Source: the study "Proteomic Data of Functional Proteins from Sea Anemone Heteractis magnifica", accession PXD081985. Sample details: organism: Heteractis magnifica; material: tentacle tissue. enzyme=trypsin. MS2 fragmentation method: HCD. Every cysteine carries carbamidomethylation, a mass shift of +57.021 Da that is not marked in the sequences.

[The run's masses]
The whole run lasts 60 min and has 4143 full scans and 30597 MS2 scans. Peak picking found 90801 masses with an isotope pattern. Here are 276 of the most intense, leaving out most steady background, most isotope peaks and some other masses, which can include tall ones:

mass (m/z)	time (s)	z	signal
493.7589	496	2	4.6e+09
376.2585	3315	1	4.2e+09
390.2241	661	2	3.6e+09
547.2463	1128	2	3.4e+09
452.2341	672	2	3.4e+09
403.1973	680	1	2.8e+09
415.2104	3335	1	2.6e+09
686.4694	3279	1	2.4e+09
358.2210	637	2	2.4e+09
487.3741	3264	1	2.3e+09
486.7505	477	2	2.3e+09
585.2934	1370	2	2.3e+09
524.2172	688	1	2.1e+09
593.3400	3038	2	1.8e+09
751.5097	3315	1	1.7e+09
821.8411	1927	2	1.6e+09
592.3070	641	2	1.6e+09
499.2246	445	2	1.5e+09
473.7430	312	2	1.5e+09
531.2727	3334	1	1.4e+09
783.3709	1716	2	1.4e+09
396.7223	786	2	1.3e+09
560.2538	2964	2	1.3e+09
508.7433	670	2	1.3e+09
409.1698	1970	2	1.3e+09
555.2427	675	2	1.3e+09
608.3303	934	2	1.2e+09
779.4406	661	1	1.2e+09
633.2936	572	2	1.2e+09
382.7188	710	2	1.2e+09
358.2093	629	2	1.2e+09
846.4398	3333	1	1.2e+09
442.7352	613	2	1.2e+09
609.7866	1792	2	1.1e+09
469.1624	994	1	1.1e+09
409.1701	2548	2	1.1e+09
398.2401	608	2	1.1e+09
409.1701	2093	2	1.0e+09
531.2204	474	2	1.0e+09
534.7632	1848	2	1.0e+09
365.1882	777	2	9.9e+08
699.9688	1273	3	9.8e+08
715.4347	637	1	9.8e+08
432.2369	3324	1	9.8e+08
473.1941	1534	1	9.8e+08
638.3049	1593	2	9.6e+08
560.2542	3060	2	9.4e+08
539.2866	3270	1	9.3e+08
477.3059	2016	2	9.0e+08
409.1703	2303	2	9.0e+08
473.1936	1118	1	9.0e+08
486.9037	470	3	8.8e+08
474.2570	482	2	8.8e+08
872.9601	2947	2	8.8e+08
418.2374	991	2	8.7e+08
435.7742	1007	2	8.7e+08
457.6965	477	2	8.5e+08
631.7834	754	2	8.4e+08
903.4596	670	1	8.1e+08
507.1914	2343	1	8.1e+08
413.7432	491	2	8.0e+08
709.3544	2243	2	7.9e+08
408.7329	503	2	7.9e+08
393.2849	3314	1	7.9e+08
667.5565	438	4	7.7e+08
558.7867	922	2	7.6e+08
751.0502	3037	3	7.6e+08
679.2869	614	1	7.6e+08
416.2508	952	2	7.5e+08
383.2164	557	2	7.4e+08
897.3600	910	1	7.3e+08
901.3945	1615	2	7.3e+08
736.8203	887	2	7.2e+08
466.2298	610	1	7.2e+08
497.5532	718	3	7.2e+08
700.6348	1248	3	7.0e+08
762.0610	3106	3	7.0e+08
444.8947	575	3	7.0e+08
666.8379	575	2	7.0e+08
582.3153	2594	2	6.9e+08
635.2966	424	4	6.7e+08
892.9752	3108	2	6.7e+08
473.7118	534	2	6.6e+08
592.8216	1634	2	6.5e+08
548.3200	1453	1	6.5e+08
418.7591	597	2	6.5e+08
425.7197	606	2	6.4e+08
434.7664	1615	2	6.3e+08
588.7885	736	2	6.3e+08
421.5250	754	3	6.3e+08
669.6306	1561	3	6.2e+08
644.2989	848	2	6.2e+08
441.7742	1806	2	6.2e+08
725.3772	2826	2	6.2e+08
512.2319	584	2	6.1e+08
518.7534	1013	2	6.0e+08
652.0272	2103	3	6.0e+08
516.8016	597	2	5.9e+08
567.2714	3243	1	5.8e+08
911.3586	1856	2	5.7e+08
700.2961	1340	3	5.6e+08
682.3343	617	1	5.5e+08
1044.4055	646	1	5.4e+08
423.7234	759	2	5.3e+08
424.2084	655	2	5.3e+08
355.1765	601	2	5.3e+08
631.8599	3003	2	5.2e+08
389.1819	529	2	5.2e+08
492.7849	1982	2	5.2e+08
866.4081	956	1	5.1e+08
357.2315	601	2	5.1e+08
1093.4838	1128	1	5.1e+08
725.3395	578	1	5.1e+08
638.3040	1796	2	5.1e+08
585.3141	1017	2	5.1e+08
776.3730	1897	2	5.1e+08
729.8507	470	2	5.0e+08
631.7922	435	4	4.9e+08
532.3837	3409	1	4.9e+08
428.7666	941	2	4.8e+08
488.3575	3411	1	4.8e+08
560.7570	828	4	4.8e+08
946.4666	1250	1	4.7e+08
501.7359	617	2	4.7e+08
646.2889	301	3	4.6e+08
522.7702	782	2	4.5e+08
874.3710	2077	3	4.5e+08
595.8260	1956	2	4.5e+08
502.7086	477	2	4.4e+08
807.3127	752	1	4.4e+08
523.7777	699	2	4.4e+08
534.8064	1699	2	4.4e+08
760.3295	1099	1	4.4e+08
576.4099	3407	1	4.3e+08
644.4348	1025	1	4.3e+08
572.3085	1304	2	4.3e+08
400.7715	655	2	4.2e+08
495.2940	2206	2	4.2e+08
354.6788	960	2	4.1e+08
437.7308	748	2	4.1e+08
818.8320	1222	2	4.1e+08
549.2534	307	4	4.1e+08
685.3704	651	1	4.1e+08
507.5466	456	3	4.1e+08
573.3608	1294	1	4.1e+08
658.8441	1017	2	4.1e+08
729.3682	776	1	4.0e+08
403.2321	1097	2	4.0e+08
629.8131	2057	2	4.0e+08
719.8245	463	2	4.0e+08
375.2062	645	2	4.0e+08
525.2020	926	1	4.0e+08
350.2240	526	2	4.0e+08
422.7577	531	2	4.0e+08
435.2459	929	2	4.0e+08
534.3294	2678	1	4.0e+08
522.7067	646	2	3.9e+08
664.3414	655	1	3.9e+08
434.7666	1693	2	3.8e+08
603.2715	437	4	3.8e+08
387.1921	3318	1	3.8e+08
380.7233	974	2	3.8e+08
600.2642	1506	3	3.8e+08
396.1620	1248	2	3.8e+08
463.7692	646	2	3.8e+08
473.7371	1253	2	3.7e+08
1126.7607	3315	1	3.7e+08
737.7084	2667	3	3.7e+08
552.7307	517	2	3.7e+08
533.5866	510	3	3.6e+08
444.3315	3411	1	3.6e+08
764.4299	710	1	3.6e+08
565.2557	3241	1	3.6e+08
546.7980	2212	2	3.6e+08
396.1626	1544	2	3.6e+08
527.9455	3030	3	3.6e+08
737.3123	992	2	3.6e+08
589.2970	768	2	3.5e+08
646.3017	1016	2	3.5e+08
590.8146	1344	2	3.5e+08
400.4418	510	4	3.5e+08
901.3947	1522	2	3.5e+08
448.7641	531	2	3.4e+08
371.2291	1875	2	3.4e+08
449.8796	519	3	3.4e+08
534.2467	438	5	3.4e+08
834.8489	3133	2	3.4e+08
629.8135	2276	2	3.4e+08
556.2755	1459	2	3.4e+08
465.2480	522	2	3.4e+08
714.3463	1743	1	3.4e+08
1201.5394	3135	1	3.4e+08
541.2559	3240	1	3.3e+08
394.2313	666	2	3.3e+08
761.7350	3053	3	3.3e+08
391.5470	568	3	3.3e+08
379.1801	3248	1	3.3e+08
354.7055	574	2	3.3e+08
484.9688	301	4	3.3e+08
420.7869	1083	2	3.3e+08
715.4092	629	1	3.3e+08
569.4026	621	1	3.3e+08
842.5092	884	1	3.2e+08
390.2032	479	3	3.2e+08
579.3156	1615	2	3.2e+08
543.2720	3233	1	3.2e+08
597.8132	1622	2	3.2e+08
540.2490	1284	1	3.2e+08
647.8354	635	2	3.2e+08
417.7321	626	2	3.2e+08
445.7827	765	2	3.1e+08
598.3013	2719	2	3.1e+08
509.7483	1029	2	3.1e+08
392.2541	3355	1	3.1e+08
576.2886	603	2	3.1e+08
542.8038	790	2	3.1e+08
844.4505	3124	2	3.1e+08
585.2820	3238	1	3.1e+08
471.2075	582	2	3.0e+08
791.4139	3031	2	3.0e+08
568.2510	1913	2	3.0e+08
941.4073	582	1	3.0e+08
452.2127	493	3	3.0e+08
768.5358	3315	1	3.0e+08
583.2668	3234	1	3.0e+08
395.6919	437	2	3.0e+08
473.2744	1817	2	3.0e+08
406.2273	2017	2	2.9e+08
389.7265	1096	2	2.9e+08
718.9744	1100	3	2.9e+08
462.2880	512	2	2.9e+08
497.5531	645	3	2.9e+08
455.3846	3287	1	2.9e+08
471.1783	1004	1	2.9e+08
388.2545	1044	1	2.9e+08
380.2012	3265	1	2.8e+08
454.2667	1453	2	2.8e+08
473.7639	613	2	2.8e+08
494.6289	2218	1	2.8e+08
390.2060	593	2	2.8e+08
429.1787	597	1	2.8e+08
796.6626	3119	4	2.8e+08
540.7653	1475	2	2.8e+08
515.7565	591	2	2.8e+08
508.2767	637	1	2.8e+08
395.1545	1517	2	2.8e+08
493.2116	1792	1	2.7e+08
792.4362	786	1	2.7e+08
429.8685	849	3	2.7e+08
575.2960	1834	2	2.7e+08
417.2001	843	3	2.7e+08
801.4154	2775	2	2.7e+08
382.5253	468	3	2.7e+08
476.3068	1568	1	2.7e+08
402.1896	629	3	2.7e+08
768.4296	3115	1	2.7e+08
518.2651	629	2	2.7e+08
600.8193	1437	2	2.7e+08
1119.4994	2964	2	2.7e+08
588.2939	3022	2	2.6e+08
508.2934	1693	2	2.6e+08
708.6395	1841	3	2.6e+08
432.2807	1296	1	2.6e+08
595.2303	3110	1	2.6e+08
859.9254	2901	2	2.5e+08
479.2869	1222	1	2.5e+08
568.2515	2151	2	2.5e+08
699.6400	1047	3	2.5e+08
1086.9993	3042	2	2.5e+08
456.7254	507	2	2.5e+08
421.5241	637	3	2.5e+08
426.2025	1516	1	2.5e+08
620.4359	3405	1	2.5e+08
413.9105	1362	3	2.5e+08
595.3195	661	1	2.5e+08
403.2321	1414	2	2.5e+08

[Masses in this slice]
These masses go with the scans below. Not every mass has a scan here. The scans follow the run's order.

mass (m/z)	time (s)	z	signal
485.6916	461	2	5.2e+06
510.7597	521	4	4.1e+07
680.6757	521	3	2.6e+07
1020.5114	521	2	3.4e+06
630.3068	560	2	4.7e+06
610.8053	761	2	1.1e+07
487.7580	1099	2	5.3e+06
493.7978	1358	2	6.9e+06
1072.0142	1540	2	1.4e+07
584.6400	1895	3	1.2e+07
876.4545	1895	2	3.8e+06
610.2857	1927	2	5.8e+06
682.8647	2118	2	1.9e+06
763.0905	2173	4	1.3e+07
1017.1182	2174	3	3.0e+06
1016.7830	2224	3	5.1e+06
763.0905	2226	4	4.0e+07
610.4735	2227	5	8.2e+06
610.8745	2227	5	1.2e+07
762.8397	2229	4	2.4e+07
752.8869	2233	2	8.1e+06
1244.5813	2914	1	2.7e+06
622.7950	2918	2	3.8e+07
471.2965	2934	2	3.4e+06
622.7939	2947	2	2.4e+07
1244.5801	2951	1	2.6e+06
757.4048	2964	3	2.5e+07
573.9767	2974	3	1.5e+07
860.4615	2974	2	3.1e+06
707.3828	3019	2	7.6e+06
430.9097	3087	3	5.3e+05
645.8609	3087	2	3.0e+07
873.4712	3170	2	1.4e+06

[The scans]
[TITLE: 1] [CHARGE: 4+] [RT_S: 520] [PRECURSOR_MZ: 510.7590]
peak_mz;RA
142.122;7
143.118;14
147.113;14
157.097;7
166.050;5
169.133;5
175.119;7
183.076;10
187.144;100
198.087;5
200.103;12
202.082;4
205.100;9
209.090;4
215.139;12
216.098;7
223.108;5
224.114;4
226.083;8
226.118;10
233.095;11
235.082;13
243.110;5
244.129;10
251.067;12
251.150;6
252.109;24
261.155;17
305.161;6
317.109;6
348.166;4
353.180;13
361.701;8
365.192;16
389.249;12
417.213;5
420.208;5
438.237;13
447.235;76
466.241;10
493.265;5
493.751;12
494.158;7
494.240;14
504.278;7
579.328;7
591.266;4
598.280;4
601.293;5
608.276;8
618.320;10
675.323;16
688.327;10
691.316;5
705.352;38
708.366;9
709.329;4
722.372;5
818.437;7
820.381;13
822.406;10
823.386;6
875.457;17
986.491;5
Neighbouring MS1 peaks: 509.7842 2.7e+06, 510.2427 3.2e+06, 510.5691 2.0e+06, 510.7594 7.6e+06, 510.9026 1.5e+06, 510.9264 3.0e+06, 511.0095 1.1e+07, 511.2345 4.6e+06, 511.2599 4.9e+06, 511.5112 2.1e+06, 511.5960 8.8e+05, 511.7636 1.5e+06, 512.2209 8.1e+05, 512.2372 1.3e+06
Explained peaks: 147.113 (y1), 187.144 (a2), 198.087 (NT-H2O internal), 202.082 (SN internal), 215.139 (b2), 216.098 (NT internal), 224.114 (NH-CO internal), 243.110 (NQ internal), 244.129 (y2-NH3), 251.150 (HL internal), 252.109 (NH internal), 261.155 (y2), 317.109 (SND internal), 353.180 (y6++), 365.192 (INH internal), 389.249 (y3), 438.237 (y8++), 466.241 (b4), 493.751 (y9-NH3++), 504.278 (y4), 579.328 (b5), 601.293 (y5-NH3), 618.320 (y5), 688.327 (y6-NH3), 705.352 (y6), 708.366 (b6), 818.437 (y7), 822.406 (b7), 875.457 (y8), 986.491 (y9-NH3)
Suggested sequence: TINHLENTNQGLSNDKNK
Probability: 99%
Alternative assignments: n/a

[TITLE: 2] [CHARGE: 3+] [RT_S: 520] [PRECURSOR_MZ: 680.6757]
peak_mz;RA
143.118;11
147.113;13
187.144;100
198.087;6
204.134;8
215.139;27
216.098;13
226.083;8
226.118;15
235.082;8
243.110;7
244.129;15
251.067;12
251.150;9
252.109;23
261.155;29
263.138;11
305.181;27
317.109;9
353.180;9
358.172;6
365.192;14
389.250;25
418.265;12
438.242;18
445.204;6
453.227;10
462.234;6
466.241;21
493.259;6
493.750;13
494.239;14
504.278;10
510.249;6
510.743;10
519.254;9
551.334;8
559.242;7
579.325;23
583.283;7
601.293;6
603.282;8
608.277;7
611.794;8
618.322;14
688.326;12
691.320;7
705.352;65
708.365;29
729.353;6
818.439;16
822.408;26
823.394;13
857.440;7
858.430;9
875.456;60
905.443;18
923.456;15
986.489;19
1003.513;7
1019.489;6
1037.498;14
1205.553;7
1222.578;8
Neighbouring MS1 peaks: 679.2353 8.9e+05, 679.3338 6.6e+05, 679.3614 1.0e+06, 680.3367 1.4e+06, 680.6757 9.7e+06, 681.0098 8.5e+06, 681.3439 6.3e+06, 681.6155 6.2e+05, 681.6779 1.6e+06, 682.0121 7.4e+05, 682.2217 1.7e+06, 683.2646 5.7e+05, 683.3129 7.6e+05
The same neutral mass as scan 1, at another charge and at about the same time. Shared peaks include scan 1's y2, y3, y4, y5, y6, y6++, y7 and y8.
Explained peaks: 147.113 (y1), 187.144 (a2), 198.087 (NT-H2O internal), 215.139 (b2), 216.098 (NT internal), 243.110 (NQ internal), 244.129 (y2-NH3), 251.150 (HL internal), 252.109 (NH internal), 261.155 (y2), 317.109 (SND internal), 353.180 (y6++), 358.172 (NDK internal), 365.192 (INH internal), 389.250 (y3), 438.242 (a4), 445.204 (SNDK internal), 453.227 (b8-H2O++), 462.234 (b8++), 466.241 (b4), 493.259 (y9-H2O++), 493.750 (y9-NH3++), 494.239 (NHLE internal), 504.278 (y4), 510.249 (b9-H2O++), 510.743 (b9-NH3++), 519.254 (b9++), 579.325 (b5), 583.283 (b10++), 601.293 (y5-NH3), 603.282 (b11-NH3++), 611.794 (b11++), 618.322 (y5), 688.326 (y6-NH3), 705.352 (y6), 708.365 (b6), 818.439 (y7), 822.408 (b7), 857.440 (y8-H2O), 858.430 (y8-NH3), 875.456 (y8), 905.443 (b8-H2O), 923.456 (b8), 986.489 (y9-NH3), 1003.513 (y9), 1019.489 (b9-H2O), 1037.498 (b9), 1205.553 (b11-NH3), 1222.578 (b11)
Suggested sequence: TINHLENTNQGLSNDKNK
Probability: 99%
Alternative assignments: n/a

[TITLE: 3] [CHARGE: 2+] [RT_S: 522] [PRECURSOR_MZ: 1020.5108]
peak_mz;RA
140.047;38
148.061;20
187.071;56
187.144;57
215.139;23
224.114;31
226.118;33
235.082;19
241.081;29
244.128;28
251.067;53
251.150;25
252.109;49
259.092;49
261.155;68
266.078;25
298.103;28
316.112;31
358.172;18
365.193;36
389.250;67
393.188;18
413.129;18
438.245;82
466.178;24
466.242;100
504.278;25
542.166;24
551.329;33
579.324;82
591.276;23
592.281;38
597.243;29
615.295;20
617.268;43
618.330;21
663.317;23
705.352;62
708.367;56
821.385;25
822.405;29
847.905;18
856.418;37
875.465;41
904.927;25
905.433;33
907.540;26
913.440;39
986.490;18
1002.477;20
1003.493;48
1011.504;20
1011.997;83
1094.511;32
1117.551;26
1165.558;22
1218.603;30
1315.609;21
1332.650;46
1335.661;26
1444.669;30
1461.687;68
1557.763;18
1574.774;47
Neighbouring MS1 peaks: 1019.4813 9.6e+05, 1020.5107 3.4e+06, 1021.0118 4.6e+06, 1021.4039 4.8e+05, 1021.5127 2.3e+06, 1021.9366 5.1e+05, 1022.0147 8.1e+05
The same neutral mass as scan 1, in a different charge state and at about the same time. Recurring here: that scan's b5, b6, b7, y2, y3, y4, y6 and y8.
Explained peaks: 187.144 (a2), 215.139 (b2), 224.114 (NH-CO internal), 244.128 (y2-NH3), 251.150 (HL internal), 252.109 (NH internal), 261.155 (y2), 358.172 (NDK internal), 365.193 (INH internal), 389.250 (y3), 438.245 (a4), 466.242 (b4), 504.278 (y4), 551.329 (a5), 579.324 (b5), 705.352 (y6), 708.367 (b6), 822.405 (b7), 847.905 (y15-NH3++), 856.418 (y15++), 875.465 (y8), 904.927 (y16-NH3++), 905.433 (y16-NH3++ isotope), 913.440 (y16++), 986.490 (y9-NH3), 1011.504 (precursor-H2O++), 1011.997 (precursor-NH3++), 1117.551 (y10), 1165.558 (b10), 1218.603 (y11), 1315.609 (y12-NH3), 1332.650 (y12), 1335.661 (b12), 1444.669 (y13-NH3), 1461.687 (y13), 1557.763 (y14-NH3), 1574.774 (y14)
Suggested sequence: TINHLENTNQGLSNDKNK
Probability: 99%
Alternative assignments: n/a

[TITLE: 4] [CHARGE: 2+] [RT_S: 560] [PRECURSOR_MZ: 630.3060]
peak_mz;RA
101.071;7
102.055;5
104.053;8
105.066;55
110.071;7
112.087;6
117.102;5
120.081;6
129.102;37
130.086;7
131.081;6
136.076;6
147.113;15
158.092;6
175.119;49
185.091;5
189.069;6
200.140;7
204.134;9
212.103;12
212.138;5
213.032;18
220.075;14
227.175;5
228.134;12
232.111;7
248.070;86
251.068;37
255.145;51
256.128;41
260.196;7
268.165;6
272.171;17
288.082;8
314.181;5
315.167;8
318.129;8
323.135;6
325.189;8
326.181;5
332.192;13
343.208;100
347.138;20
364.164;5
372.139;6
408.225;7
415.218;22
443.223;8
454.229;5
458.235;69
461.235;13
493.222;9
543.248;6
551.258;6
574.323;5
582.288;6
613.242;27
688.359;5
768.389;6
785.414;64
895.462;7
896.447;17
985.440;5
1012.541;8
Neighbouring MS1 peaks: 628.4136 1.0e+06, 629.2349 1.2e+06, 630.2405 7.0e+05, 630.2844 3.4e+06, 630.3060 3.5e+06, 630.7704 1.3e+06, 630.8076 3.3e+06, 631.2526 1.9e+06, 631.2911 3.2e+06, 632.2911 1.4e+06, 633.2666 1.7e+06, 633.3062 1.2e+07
Explained peaks: 101.071 (Imm-Q), 102.055 (Imm-E), 129.102 (y1-H2O), 130.086 (y1-NH3), 147.113 (y1), 204.134 (y2), 220.075 (a2), 248.070 (b2), 314.181 (y3-H2O), 315.167 (y3-NH3), 325.189 (VQP internal), 332.192 (y3), 347.138 (b3), 443.223 (y4-H2O), 454.229 (PNIE internal), 461.235 (y4), 574.323 (y5), 582.288 (PNIEQ internal), 688.359 (y6), 768.389 (y7-NH3), 785.414 (y7), 895.462 (y8-H2O), 896.447 (y8-NH3), 1012.541 (y9)
Suggested sequence: SCVQPNIEQGK
Probability: 99%
Alternative assignments: n/a

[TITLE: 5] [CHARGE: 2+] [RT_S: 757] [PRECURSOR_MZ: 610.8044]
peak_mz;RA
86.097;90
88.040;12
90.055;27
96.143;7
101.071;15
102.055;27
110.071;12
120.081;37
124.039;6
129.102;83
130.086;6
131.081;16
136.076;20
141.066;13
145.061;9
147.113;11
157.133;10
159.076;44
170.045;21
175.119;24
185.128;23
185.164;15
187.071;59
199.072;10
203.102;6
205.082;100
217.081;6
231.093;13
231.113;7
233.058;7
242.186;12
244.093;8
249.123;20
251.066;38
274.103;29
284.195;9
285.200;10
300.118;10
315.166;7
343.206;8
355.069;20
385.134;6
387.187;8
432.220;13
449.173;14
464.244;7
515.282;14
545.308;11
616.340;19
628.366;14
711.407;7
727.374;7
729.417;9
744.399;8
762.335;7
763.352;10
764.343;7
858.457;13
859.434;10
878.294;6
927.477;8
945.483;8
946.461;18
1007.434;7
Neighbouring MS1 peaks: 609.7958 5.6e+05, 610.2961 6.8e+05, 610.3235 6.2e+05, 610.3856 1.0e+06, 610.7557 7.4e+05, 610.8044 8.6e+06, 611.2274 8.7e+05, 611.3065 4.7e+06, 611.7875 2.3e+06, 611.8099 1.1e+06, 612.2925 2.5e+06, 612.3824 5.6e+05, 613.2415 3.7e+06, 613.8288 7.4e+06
Explained peaks: 86.097 (Imm-L/I), 88.040 (Imm-D), 90.055 (y1), 102.055 (Imm-E), 187.071 (y2-H2O), 205.082 (y2), 242.186 (b2), 274.103 (GTD internal), 387.187 (GTDL internal), 464.244 (b9-H2O++), 515.282 (b5), 628.366 (b6), 711.407 (b7-H2O), 729.417 (b7), 858.457 (b8), 927.477 (b9-H2O), 945.483 (b9)
Suggested sequence: LKGTDLTESADA
Probability: 99%
Alternative assignments: n/a

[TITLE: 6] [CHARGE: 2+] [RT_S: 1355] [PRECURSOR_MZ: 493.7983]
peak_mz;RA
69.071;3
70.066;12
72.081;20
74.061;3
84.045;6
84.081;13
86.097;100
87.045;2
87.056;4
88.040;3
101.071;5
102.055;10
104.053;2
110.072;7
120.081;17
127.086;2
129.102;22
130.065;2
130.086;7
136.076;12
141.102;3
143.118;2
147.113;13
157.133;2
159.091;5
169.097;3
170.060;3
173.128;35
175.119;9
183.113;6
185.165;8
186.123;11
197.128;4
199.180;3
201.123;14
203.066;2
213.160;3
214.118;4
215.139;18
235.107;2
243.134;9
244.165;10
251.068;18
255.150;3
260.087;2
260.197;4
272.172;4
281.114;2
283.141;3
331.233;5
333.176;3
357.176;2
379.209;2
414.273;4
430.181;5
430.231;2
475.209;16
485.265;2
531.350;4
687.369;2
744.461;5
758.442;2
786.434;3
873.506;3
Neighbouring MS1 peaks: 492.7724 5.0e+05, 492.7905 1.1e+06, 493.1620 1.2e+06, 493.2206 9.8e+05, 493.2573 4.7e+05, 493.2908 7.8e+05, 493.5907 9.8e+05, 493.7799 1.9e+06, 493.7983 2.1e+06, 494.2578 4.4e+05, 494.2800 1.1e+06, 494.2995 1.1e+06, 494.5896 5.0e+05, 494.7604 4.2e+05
Explained peaks: 72.081 (Imm-V), 84.045 (Imm-E-H2O), 84.081 (Imm-K-NH3), 86.097 (Imm-L/I), 87.056 (Imm-N), 102.055 (Imm-E), 129.102 (y1-H2O), 130.086 (y1-NH3), 147.113 (y1), 215.139 (a2), 243.134 (b2), 260.197 (y2), 331.233 (y3), 357.176 (b3), 531.350 (y5), 744.461 (y7), 873.506 (y8)
Suggested sequence: IENVSIALK
Probability: 99%
Alternative assignments: n/a

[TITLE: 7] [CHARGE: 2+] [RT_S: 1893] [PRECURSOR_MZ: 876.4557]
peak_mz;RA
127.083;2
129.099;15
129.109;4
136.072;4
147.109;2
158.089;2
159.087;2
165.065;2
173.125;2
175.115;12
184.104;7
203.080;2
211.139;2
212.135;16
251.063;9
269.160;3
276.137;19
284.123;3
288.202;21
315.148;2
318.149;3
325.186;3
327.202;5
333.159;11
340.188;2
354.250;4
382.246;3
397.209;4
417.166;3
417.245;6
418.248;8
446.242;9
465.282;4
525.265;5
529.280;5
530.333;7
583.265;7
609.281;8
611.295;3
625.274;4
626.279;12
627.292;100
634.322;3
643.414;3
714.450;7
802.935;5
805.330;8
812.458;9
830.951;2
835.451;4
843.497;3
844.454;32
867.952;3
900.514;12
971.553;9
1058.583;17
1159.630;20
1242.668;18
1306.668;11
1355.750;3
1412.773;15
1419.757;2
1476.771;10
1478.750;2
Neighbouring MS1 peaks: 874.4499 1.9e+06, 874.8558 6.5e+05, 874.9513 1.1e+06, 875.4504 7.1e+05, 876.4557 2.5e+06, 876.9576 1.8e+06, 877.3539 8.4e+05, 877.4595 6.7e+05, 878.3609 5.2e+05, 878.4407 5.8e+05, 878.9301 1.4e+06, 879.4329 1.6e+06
Explained peaks: 269.160 (b3-CH4SO), 276.137 (b2), 288.202 (y2), 315.148 (b3-H2O), 318.149 (GIM[+15.9949] internal), 333.159 (b3), 382.246 (b4-CH4SO), 417.245 (y3), 418.248 (a4), 446.242 (b4), 529.280 (b5-CH4SO), 530.333 (y4), 643.414 (y5), 714.450 (y6), 802.935 (y15++), 843.497 (y7), 844.454 (precursor-CH4SO++), 900.514 (y8), 971.553 (y9), 1058.583 (y10), 1159.630 (y11), 1242.668 (y12-CH4SO), 1306.668 (y12), 1355.750 (y13-CH4SO), 1412.773 (y14-CH4SO), 1419.757 (y13), 1476.771 (y14)
Suggested sequence: M[+15.9949]KGIM[+15.9949]TSAGEAILEIR
Probability: 99%
Alternative assignments: n/a

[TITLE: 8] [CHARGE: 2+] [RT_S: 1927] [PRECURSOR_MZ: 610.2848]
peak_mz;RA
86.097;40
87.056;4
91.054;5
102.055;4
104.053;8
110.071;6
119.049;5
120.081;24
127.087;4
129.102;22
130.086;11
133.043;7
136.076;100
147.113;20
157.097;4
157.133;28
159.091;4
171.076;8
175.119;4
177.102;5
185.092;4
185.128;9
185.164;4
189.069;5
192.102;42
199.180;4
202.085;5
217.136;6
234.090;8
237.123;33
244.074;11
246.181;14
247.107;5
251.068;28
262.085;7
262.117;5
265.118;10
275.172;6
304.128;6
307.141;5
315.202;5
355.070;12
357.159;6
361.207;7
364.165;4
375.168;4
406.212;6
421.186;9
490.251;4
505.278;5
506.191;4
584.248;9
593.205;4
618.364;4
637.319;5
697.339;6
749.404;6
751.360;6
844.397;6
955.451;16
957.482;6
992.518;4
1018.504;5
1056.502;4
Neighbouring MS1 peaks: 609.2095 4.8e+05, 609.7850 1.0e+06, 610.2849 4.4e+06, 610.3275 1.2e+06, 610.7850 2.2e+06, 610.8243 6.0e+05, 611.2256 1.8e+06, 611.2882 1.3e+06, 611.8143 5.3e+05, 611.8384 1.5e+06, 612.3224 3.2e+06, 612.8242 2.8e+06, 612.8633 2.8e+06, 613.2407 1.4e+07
Explained peaks: 86.097 (Imm-L/I), 120.081 (Imm-F), 129.102 (y1-H2O), 130.086 (y1-NH3), 133.043 (a1), 136.076 (Imm-Y), 147.113 (y1), 234.090 (a2), 244.074 (b2-H2O), 262.085 (b2), 307.141 (y2), 357.159 (b3-H2O), 364.165 (y3), 375.168 (b3), 421.186 (y4), 584.248 (y5), 697.339 (y6), 844.397 (y7), 957.482 (y8)
Suggested sequence: CTLFLYGGCK via the M+1 peak
Probability: 99%
Alternative assignments: n/a

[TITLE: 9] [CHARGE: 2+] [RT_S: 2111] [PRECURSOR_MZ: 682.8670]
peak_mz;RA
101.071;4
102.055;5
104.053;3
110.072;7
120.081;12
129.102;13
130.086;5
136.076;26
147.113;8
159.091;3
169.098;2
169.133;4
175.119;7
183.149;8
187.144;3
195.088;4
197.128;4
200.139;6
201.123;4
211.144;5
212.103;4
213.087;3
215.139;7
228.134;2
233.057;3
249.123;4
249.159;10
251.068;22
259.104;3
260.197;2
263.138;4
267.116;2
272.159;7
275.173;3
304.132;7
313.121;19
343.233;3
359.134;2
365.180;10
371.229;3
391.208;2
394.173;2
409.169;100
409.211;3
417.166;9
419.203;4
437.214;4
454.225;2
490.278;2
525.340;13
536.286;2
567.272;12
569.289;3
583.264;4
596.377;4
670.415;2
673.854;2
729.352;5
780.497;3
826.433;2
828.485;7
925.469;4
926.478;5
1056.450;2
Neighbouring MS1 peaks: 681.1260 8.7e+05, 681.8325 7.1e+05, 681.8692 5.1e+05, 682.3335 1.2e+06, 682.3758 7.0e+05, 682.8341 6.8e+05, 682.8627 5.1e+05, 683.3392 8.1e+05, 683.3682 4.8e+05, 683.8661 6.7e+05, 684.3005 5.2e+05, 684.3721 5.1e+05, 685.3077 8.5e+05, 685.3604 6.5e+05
Explained peaks: 129.102 (y1-H2O), 130.086 (y1-NH3), 136.076 (Imm-Y), 147.113 (y1), 259.104 (b3), 260.197 (y2), 525.340 (y5), 596.377 (y6), 673.854 (precursor-H2O++), 780.497 (y8)
Suggested sequence: GSNYYAIAPPALK
Probability: 90%
Alternative assignments: n/a

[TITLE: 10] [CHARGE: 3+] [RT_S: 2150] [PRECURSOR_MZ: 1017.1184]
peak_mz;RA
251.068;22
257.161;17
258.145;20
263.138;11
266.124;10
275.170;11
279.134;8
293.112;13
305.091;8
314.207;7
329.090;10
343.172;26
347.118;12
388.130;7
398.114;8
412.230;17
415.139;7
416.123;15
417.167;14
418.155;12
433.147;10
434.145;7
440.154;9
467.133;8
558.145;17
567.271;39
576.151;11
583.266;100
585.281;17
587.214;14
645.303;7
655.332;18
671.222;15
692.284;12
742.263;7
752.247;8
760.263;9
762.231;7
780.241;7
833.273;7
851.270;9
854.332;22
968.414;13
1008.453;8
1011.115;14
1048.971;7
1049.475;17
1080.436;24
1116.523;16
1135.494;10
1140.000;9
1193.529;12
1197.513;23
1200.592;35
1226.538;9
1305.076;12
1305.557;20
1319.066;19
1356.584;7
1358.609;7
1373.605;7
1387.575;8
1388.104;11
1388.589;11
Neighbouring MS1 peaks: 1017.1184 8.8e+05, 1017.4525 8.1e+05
Explained peaks: 257.161 (y2-H2O), 258.145 (y2-NH3), 275.170 (y2), 343.172 (b3), 412.230 (y3), 655.332 (y5), 1011.115 (precursor-NH3+++), 1080.436 (b9), 1140.000 (b19++), 1193.529 (b10), 1197.513 (b20++), 1319.066 (b22++), 1356.584 (b11), 1358.609 (y11), 1387.575 (b23++)
Suggested sequence: RADQAMYEDLYYGNPYRGDN[+0.9840]GWHQK via the M+1 peak
Probability: 90%
Alternative assignments: n/a

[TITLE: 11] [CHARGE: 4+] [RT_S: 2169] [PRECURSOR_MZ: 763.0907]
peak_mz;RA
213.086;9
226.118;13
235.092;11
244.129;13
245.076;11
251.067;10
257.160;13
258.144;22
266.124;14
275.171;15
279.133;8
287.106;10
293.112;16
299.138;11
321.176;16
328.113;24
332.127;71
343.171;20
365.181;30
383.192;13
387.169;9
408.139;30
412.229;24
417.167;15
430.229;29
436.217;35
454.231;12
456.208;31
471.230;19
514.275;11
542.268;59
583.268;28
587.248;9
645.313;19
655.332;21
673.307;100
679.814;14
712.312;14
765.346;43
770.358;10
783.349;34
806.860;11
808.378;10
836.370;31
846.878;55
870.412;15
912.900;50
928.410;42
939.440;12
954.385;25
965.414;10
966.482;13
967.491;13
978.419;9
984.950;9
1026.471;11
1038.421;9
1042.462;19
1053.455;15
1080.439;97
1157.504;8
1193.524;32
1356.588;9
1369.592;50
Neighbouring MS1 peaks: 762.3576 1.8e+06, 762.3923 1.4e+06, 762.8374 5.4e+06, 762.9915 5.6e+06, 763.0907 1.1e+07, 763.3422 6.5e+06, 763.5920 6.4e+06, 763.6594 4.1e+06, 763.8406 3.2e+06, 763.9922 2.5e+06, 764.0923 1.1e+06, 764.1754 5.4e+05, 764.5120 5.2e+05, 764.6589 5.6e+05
Explained peaks: 245.076 (ED internal), 257.160 (y2-H2O), 258.144 (y2-NH3), 266.124 (HQ internal), 275.171 (y2), 293.112 (YE internal), 343.171 (b3), 408.139 (YED internal), 412.229 (y3), 471.230 (b4), 514.275 (a5), 542.268 (b5), 645.313 (a6), 655.332 (y5), 673.307 (b6), 679.814 (y11++), 765.346 (y13++), 770.358 (y6), 808.378 (a7), 836.370 (b7), 846.878 (y14++), 928.410 (y15++), 965.414 (b8), 984.950 (y16++), 1042.462 (y17++), 1080.439 (b9), 1193.524 (b10), 1356.588 (b11)
Suggested sequence: RADQAMYEDLYYGNPYRGDN[+0.9840]GWHQK via the M+1 peak
Probability: 90%
Alternative assignments: n/a

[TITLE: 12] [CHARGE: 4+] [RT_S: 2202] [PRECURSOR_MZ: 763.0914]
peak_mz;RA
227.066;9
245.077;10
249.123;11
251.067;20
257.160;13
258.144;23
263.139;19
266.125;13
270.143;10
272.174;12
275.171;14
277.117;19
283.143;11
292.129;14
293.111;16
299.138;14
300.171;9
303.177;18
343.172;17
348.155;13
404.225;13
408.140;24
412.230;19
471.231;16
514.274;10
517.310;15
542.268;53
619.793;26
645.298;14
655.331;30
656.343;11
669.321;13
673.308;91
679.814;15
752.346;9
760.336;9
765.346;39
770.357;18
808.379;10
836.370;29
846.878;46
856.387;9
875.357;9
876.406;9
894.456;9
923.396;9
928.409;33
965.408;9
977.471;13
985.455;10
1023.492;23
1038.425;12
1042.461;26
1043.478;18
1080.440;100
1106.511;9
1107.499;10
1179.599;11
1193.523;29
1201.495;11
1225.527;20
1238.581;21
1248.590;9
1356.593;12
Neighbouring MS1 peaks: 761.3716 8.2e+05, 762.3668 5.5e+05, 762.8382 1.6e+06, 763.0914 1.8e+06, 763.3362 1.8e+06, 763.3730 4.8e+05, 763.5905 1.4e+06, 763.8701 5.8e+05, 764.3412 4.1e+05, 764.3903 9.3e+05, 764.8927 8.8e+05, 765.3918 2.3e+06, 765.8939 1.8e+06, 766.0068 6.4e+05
Explained peaks: 227.066 (ED-H2O internal), 245.077 (ED internal), 257.160 (y2-H2O), 258.144 (y2-NH3), 266.125 (HQ internal), 275.171 (y2), 293.111 (YE internal), 343.172 (b3), 408.140 (YED internal), 412.230 (y3), 471.231 (b4), 514.274 (a5), 542.268 (b5), 655.331 (y5), 673.308 (b6), 679.814 (y11++), 765.346 (y13++), 770.357 (y6), 808.379 (a7), 836.370 (b7), 846.878 (y14++), 928.409 (y15++), 965.408 (b8), 1042.461 (y17++), 1080.440 (b9), 1193.523 (b10), 1356.593 (b11)
Suggested sequence: RADQAMYEDLYYGNPYRGDN[+0.9840]GWHQK via the M+1 peak
Probability: 90%
Alternative assignments: n/a

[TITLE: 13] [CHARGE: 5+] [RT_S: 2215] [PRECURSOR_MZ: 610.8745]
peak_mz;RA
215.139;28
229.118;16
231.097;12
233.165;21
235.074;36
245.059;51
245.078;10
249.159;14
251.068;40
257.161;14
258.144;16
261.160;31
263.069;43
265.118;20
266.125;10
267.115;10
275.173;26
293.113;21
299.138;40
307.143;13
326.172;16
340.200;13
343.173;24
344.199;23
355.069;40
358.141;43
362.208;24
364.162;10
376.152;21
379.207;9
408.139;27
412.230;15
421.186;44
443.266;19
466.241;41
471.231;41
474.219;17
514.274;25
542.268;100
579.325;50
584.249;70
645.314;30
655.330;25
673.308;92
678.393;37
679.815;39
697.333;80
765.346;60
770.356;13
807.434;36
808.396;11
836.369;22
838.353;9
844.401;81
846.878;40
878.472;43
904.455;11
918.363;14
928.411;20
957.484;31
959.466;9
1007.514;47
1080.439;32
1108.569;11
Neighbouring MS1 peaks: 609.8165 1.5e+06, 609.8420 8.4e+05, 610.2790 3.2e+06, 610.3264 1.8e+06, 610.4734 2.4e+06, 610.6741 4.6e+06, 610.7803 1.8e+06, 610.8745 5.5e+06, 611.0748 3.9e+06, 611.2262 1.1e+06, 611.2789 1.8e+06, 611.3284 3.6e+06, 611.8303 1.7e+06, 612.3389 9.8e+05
Explained peaks: 257.161 (y2-H2O), 258.144 (y2-NH3), 275.173 (y2), 343.173 (b3), 408.139 (YED internal), 412.230 (y3), 471.231 (b4), 514.274 (a5), 542.268 (b5), 645.314 (a6), 655.330 (y5), 673.308 (b6), 679.815 (y11++), 765.346 (y13++), 770.356 (y6), 836.369 (b7), 846.878 (y14++), 928.411 (y15++), 1080.439 (b9)
Suggested sequence: RADQAMYEDLYYGNPYRGDN[+0.9840]GWHQK via the M+2 peak
Probability: 90%
Alternative assignments: n/a

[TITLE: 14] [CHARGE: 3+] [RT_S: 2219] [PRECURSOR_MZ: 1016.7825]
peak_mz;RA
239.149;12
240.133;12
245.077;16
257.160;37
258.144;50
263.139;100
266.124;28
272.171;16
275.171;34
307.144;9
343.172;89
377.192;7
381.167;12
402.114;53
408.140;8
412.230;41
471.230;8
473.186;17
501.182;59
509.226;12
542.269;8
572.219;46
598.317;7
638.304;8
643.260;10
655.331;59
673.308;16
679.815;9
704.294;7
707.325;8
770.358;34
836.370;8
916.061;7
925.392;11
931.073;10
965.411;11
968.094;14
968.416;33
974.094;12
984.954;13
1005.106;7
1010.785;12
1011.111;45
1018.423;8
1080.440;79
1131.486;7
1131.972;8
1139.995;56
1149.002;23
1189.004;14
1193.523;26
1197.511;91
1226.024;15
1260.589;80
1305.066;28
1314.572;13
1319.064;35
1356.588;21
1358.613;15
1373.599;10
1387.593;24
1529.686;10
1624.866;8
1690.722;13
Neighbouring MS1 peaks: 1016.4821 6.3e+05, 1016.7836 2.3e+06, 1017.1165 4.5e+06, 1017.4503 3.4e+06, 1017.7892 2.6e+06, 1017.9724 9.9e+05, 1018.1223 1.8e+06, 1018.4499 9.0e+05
Explained peaks: 245.077 (ED internal), 257.160 (y2-H2O), 258.144 (y2-NH3), 266.124 (HQ internal), 275.171 (y2), 343.172 (b3), 377.192 (YRG internal), 381.167 (GWH internal), 408.140 (YED internal), 412.230 (y3), 471.230 (b4), 509.226 (GWHQ internal), 542.269 (b5), 638.304 (y5-NH3), 655.331 (y5), 673.308 (b6), 679.815 (y11++), 770.358 (y6), 836.370 (b7), 965.411 (b8), 984.954 (y16++), 1010.785 (precursor-H2O+++), 1011.111 (precursor-NH3+++), 1080.440 (b9), 1131.486 (b19-NH3++), 1139.995 (b19++), 1189.004 (b20-NH3++), 1193.523 (b10), 1197.511 (b20++), 1226.024 (b21++), 1319.064 (b22++), 1356.588 (b11), 1358.613 (y11), 1387.593 (b23++), 1529.686 (y13), 1690.722 (b14)
Suggested sequence: RADQAMYEDLYYGNPYRGDN[+0.9840]GWHQK
Probability: 99%
Alternative assignments: n/a

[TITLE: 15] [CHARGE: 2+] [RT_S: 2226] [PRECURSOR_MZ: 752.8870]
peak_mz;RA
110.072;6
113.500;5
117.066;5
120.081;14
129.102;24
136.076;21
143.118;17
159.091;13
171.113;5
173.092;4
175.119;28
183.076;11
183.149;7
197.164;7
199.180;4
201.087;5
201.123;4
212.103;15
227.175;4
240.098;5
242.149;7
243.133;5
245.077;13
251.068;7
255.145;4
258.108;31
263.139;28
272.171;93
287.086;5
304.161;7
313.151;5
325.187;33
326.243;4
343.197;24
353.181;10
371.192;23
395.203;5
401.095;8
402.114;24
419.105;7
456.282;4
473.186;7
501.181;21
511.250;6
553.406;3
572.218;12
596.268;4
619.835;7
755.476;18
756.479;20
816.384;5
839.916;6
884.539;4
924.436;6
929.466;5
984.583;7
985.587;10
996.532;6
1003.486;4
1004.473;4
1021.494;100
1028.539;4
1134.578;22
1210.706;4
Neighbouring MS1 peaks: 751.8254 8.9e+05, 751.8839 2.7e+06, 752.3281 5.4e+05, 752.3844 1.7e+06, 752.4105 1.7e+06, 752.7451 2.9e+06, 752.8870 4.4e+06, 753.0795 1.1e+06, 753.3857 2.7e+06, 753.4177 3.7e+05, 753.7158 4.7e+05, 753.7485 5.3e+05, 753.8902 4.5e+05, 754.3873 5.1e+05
Explained peaks: 136.076 (Imm-Y), 173.092 (a2), 175.119 (y1), 183.076 (b2-H2O), 201.087 (b2), 240.098 (b3-H2O), 242.149 (AGI internal), 258.108 (b3), 304.161 (y2), 313.151 (PSQ internal), 343.197 (a4), 353.181 (b4-H2O), 371.192 (b4), 511.250 (y8++), 596.268 (y4), 924.436 (y7), 1003.486 (y8-H2O), 1004.473 (y8-NH3), 1021.494 (y8), 1134.578 (y9)
Suggested sequence: EAGIIPSQIYEER
Probability: 99%
Alternative assignments: n/a

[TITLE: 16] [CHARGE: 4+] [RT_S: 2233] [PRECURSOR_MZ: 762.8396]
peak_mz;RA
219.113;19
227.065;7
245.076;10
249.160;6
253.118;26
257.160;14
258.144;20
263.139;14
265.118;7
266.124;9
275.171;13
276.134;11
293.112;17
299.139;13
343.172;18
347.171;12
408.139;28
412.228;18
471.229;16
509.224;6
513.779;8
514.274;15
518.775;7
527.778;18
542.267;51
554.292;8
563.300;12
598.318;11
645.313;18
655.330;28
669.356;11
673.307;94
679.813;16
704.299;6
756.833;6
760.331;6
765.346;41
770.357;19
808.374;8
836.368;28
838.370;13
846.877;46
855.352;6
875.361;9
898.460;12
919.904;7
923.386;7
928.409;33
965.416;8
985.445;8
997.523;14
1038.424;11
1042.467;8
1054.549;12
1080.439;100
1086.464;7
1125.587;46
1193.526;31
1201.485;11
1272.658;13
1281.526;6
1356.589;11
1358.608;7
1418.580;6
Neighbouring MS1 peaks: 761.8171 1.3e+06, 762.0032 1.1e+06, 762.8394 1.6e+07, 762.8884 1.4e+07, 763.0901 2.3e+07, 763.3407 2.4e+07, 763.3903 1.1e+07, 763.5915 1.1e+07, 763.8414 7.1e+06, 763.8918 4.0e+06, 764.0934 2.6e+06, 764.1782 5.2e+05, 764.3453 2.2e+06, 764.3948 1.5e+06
Same neutral mass as scan 14, at another charge and at about the same time. Shared peaks include that scan's b9, b10, b11, y2, y3, y5, y6 and y11++.
Explained peaks: 219.113 (y5+++), 227.065 (ED-H2O internal), 245.076 (ED internal), 257.160 (y2-H2O), 258.144 (y2-NH3), 265.118 (YE-CO internal), 266.124 (HQ internal), 275.171 (y2), 293.112 (YE internal), 343.172 (b3), 408.139 (YED internal), 412.228 (y3), 471.229 (b4), 509.224 (GWHQ internal), 514.274 (a5), 542.267 (b5), 645.313 (a6), 655.330 (y5), 673.307 (b6), 679.813 (y11++), 704.299 (PYRGDN[+0.9840] internal), 756.833 (y13-NH3++), 760.331 (b12++), 765.346 (y13++), 770.357 (y6), 808.374 (a7), 836.368 (b7), 838.370 (y14-NH3++), 846.877 (y14++), 919.904 (y15-NH3++), 928.409 (y15++), 965.416 (b8), 1042.467 (y17++), 1080.439 (b9), 1193.526 (b10), 1356.589 (b11)
Suggested sequence: RADQAMYEDLYYGNPYRGDN[+0.9840]GWHQK
Probability: 99%
Alternative assignments: n/a

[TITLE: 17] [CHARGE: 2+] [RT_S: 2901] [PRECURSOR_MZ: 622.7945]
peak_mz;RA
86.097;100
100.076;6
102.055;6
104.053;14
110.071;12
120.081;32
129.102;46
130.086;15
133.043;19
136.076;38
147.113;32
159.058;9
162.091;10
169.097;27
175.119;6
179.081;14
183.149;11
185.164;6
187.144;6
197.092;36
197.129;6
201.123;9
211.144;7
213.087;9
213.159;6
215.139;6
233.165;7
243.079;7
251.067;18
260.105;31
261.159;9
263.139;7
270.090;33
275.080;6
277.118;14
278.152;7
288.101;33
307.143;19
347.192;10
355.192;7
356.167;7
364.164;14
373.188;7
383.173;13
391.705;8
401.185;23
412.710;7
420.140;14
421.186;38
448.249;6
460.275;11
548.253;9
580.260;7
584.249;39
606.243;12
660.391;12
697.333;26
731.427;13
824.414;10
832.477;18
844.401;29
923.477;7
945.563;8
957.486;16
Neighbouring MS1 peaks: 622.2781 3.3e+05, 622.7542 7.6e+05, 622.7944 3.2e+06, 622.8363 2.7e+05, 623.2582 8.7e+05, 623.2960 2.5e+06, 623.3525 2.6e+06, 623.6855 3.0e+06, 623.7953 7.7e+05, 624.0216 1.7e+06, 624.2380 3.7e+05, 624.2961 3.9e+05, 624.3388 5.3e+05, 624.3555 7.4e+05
Explained peaks: 86.097 (Imm-L/I), 120.081 (Imm-F), 129.102 (y1-H2O), 130.086 (y1-NH3), 133.043 (Imm-C(cam)), 136.076 (Imm-Y), 147.113 (y1), 159.058 (a1), 187.144 (TL-CO internal), 197.129 (TL-H2O internal), 215.139 (TL internal), 233.165 (LF-CO internal), 260.105 (a2), 261.159 (LF internal), 270.090 (b2-H2O), 275.080 (GGC internal), 288.101 (b2), 307.143 (y2), 364.164 (y3), 373.188 (a3), 383.173 (b3-H2O), 401.185 (b3), 421.186 (y4), 548.253 (b4), 584.249 (y5), 697.333 (y6), 844.401 (y7), 957.486 (y8)
Suggested sequence: [+26.0157]-CTLFLYGGCK
Probability: 85%
Alternative assignments: n/a

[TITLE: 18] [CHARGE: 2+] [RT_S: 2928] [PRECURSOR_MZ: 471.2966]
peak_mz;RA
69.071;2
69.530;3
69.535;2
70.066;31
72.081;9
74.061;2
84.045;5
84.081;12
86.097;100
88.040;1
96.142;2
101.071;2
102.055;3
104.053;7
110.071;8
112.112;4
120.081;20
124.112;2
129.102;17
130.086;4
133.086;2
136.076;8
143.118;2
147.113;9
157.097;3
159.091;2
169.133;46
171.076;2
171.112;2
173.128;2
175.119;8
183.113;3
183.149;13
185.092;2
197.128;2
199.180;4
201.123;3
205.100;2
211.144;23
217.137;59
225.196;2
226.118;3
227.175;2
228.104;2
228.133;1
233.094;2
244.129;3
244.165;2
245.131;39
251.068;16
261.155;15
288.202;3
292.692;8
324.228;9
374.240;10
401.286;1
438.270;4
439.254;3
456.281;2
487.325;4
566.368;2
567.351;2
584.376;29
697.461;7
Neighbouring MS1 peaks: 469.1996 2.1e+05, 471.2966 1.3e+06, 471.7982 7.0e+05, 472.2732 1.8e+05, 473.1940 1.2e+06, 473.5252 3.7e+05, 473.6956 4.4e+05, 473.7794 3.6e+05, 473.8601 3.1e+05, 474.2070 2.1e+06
Explained peaks: 70.066 (Imm-P), 84.081 (Imm-K-NH3), 86.097 (Imm-L/I), 104.053 (Imm-M), 129.102 (y1-H2O), 130.086 (y1-NH3), 147.113 (y1), 183.149 (IP-CO internal), 199.180 (LI-CO internal), 211.144 (IP internal), 217.137 (a2), 227.175 (LI internal), 228.133 (IN internal), 244.129 (y2-NH3), 244.165 (y4++), 245.131 (b2), 261.155 (y2), 292.692 (y5++), 324.228 (IPL internal), 374.240 (y3), 438.270 (PLIN internal), 487.325 (y4), 567.351 (y5-NH3), 584.376 (y5), 697.461 (y6)
Suggested sequence: LMIPLINK
Probability: 50%
Alternative assignments: LMIPLLNK - 50%

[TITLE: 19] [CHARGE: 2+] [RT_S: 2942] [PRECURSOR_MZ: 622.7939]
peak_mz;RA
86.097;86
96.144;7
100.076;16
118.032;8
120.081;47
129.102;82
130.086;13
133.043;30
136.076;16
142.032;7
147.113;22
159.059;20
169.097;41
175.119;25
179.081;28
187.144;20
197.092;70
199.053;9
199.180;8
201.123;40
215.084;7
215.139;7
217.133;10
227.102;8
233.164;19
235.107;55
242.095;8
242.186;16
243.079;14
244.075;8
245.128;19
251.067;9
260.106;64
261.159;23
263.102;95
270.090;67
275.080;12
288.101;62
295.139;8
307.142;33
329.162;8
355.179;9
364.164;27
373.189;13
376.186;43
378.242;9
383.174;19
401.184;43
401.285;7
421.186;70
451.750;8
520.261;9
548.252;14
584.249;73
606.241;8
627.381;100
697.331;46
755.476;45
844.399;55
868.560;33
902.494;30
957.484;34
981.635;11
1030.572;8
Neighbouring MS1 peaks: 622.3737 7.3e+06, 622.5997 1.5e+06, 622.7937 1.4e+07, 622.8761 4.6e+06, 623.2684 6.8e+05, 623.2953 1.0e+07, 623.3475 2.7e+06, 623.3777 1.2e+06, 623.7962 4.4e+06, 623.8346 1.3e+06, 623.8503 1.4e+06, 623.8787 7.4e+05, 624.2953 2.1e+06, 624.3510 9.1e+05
The same precursor as scan 17. Recurring here: that scan's y1, y2, y3, y4, y5, y6, y7 and y8.
Explained peaks: 86.097 (Imm-L/I), 120.081 (Imm-F), 129.102 (y1-H2O), 130.086 (y1-NH3), 133.043 (Imm-C(cam)), 136.076 (Imm-Y), 147.113 (y1), 159.059 (a1), 187.144 (TL-CO internal), 215.139 (TL internal), 233.164 (LF-CO internal), 260.106 (a2), 261.159 (LF internal), 270.090 (b2-H2O), 275.080 (GGC internal), 288.101 (b2), 307.142 (y2), 364.164 (y3), 373.189 (a3), 383.174 (b3-H2O), 401.184 (b3), 421.186 (y4), 520.261 (a4), 548.252 (b4), 584.249 (y5), 697.331 (y6), 844.399 (y7), 957.484 (y8)
Suggested sequence: [+26.0157]-CTLFLYGGCK
Probability: 90%
Alternative assignments: n/a

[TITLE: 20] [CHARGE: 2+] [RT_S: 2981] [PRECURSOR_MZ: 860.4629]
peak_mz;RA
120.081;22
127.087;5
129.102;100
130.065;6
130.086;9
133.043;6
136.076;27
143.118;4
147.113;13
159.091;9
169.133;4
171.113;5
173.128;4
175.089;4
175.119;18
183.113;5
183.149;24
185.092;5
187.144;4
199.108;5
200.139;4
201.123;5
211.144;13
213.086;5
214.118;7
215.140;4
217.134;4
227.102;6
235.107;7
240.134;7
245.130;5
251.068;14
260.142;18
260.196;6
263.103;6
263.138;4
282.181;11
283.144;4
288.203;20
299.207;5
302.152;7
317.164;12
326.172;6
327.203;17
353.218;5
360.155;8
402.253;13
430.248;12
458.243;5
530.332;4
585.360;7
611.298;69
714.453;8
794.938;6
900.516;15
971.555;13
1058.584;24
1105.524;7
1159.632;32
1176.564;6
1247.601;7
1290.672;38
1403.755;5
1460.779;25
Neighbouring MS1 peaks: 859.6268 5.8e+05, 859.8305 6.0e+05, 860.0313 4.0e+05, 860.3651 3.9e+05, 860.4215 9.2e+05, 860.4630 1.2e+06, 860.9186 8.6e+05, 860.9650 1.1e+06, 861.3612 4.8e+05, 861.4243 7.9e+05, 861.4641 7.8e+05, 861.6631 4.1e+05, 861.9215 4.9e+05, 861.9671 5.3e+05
Relative to scan 7, the neutral mass is about 31.99 Da lighter. Shared peaks include that scan's y2, y4, y6, y8, y9, y10 and y11.
Explained peaks: 175.119 (y1), 260.142 (b2), 288.203 (y2), 299.207 (KGI internal), 302.152 (GIM internal), 317.164 (b3), 402.253 (a4), 430.248 (b4), 530.332 (y4), 714.453 (y6), 794.938 (y15++), 900.516 (y8), 971.555 (y9), 1058.584 (y10), 1159.632 (y11), 1290.672 (y12), 1403.755 (y13), 1460.779 (y14)
Suggested sequence: MKGIMTSAGEAILEIR
Probability: 99%
Alternative assignments: n/a

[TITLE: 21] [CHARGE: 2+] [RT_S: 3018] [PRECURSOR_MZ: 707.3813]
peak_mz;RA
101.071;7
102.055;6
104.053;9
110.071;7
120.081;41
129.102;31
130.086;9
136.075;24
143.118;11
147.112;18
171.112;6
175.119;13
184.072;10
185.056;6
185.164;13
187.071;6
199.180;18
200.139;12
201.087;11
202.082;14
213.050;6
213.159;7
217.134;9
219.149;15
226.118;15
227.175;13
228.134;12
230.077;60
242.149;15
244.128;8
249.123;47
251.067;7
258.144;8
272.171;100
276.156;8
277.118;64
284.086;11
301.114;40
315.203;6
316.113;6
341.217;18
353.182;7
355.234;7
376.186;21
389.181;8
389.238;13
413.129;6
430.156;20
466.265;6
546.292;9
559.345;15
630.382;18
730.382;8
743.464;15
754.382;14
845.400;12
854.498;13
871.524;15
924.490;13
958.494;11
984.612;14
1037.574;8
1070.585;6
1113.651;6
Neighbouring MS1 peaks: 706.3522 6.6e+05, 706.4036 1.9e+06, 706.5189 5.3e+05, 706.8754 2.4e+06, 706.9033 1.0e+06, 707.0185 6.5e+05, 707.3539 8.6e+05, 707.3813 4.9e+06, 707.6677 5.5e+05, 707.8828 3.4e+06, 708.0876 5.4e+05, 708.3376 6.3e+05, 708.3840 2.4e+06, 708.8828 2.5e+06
Explained peaks: 101.071 (Imm-Q), 102.055 (Imm-E), 129.102 (y1-H2O), 130.086 (y1-NH3), 147.112 (y1), 202.082 (a2), 213.050 (b2-NH3), 230.077 (b2), 242.149 (LAG internal), 258.144 (y2-H2O), 276.156 (y2), 284.086 (b3-NH3), 301.114 (b3), 316.113 (DAE internal), 355.234 (IQL internal), 389.238 (y3), 413.129 (b4-NH3), 430.156 (b4), 559.345 (y5), 630.382 (y6), 743.464 (y7), 854.498 (y8-NH3), 871.524 (y8), 984.612 (y9), 1113.651 (y10)
Suggested sequence: NDAEIQLAGLLEK
Probability: 99%
Alternative assignments: n/a

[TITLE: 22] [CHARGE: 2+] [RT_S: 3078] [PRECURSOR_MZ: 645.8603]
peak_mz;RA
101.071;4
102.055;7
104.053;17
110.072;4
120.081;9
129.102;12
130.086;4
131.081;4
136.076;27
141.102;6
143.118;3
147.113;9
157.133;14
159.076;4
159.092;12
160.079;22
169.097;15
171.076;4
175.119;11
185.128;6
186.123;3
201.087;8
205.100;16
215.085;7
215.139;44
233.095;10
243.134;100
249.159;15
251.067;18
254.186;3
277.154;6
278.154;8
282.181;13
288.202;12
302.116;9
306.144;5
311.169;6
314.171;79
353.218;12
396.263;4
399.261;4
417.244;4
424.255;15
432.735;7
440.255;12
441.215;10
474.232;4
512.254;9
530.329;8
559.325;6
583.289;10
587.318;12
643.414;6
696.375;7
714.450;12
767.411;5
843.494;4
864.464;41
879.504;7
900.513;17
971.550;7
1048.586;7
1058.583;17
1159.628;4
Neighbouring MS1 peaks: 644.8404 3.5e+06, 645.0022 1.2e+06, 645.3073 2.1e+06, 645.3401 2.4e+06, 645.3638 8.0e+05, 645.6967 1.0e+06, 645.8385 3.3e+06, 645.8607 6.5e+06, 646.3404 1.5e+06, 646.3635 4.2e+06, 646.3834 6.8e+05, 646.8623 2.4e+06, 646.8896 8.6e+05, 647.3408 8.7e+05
Explained peaks: 102.055 (Imm-E), 104.053 (Imm-M), 129.102 (y1-H2O), 130.086 (y1-NH3), 136.076 (Imm-Y), 141.102 (PA-CO internal), 147.113 (y1), 157.133 (AL-CO internal), 169.097 (PA internal), 185.128 (AL internal), 201.087 (EA internal), 215.139 (a2), 243.134 (b2), 278.154 (y2), 282.181 (ALP internal), 306.144 (AAY internal), 314.171 (b3), 353.218 (ALPA internal), 424.255 (PAIAA internal), 432.735 (y8++), 441.215 (y3), 512.254 (y4), 583.289 (y5), 587.318 (PAIAAY internal), 696.375 (y6), 767.411 (y7), 864.464 (y8), 1048.586 (y10)
Suggested sequence: IEALPAIAAYMK
Probability: 99%
Alternative assignments: n/a

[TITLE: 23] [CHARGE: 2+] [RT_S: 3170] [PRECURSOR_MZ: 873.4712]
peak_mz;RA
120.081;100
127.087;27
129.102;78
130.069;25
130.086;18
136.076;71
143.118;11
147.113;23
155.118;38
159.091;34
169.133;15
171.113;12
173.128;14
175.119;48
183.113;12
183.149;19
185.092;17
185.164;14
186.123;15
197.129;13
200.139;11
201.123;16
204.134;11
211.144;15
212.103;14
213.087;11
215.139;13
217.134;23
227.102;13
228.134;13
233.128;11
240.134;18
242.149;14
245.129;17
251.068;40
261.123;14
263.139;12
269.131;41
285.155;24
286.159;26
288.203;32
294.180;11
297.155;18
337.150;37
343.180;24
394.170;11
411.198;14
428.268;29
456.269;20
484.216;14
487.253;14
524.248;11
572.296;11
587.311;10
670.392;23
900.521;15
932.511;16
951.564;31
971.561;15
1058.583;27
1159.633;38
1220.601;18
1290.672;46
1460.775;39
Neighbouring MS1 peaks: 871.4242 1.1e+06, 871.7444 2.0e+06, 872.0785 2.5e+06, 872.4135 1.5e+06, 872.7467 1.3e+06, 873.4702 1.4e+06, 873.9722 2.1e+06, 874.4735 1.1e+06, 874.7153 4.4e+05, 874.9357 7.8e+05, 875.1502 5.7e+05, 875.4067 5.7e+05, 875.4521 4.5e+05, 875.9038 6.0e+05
Against scan 20, this peptide measures about 26.02 Da heavier. The peaks in common include that scan's y1, y2, y8, y9, y10, y11, y12 and y14. Moved by the same mass: scan 20's b2 to 286.159, b3 to 343.180, b4 to 456.269.
Explained peaks: 130.069 (a1), 175.119 (y1), 269.131 (b2-NH3), 286.159 (b2), 288.203 (y2), 343.180 (b3), 428.268 (a4), 456.269 (b4), 587.311 (b5), 900.521 (y8), 971.561 (y9), 1058.583 (y10), 1159.633 (y11), 1290.672 (y12), 1460.775 (y14)
Suggested sequence: [+26.0157]-MKGIMTSAGEAILEIR
Probability: 70%
Alternative assignments: n/a

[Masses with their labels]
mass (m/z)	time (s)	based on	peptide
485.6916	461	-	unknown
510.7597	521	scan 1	TINHLENTNQGLSNDKNK
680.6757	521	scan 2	TINHLENTNQGLSNDKNK
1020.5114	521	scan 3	TINHLENTNQGLSNDKNK
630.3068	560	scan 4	SCVQPNIEQGK
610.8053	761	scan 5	LKGTDLTESADA
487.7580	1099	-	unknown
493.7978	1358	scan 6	IENVSIALK
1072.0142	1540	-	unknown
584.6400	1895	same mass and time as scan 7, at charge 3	M[+15.9949]KGIM[+15.9949]TSAGEAILEIR
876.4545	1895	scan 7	M[+15.9949]KGIM[+15.9949]TSAGEAILEIR
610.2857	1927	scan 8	CTLFLYGGCK via the M+1 peak
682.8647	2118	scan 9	GSNYYAIAPPALK
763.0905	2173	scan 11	RADQAMYEDLYYGNPYRGDN[+0.9840]GWHQK via the M+1 peak
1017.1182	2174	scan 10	RADQAMYEDLYYGNPYRGDN[+0.9840]GWHQK via the M+1 peak
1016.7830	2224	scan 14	RADQAMYEDLYYGNPYRGDN[+0.9840]GWHQK
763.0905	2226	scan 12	RADQAMYEDLYYGNPYRGDN[+0.9840]GWHQK via the M+1 peak
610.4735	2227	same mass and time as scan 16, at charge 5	RADQAMYEDLYYGNPYRGDN[+0.9840]GWHQK
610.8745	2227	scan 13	RADQAMYEDLYYGNPYRGDN[+0.9840]GWHQK via the M+2 peak
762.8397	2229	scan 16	RADQAMYEDLYYGNPYRGDN[+0.9840]GWHQK
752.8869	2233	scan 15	EAGIIPSQIYEER
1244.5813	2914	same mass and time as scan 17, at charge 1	[+26.0157]-CTLFLYGGCK
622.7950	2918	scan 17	[+26.0157]-CTLFLYGGCK
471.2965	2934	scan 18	LMIPLINK (I or L uncertain)
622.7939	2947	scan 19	[+26.0157]-CTLFLYGGCK
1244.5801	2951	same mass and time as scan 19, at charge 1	[+26.0157]-CTLFLYGGCK
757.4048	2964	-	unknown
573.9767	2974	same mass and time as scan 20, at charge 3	MKGIMTSAGEAILEIR
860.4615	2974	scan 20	MKGIMTSAGEAILEIR
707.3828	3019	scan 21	NDAEIQLAGLLEK
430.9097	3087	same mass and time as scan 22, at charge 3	IEALPAIAAYMK
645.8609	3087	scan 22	IEALPAIAAYMK
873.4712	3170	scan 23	[+26.0157]-MKGIMTSAGEAILEIR (uncertain)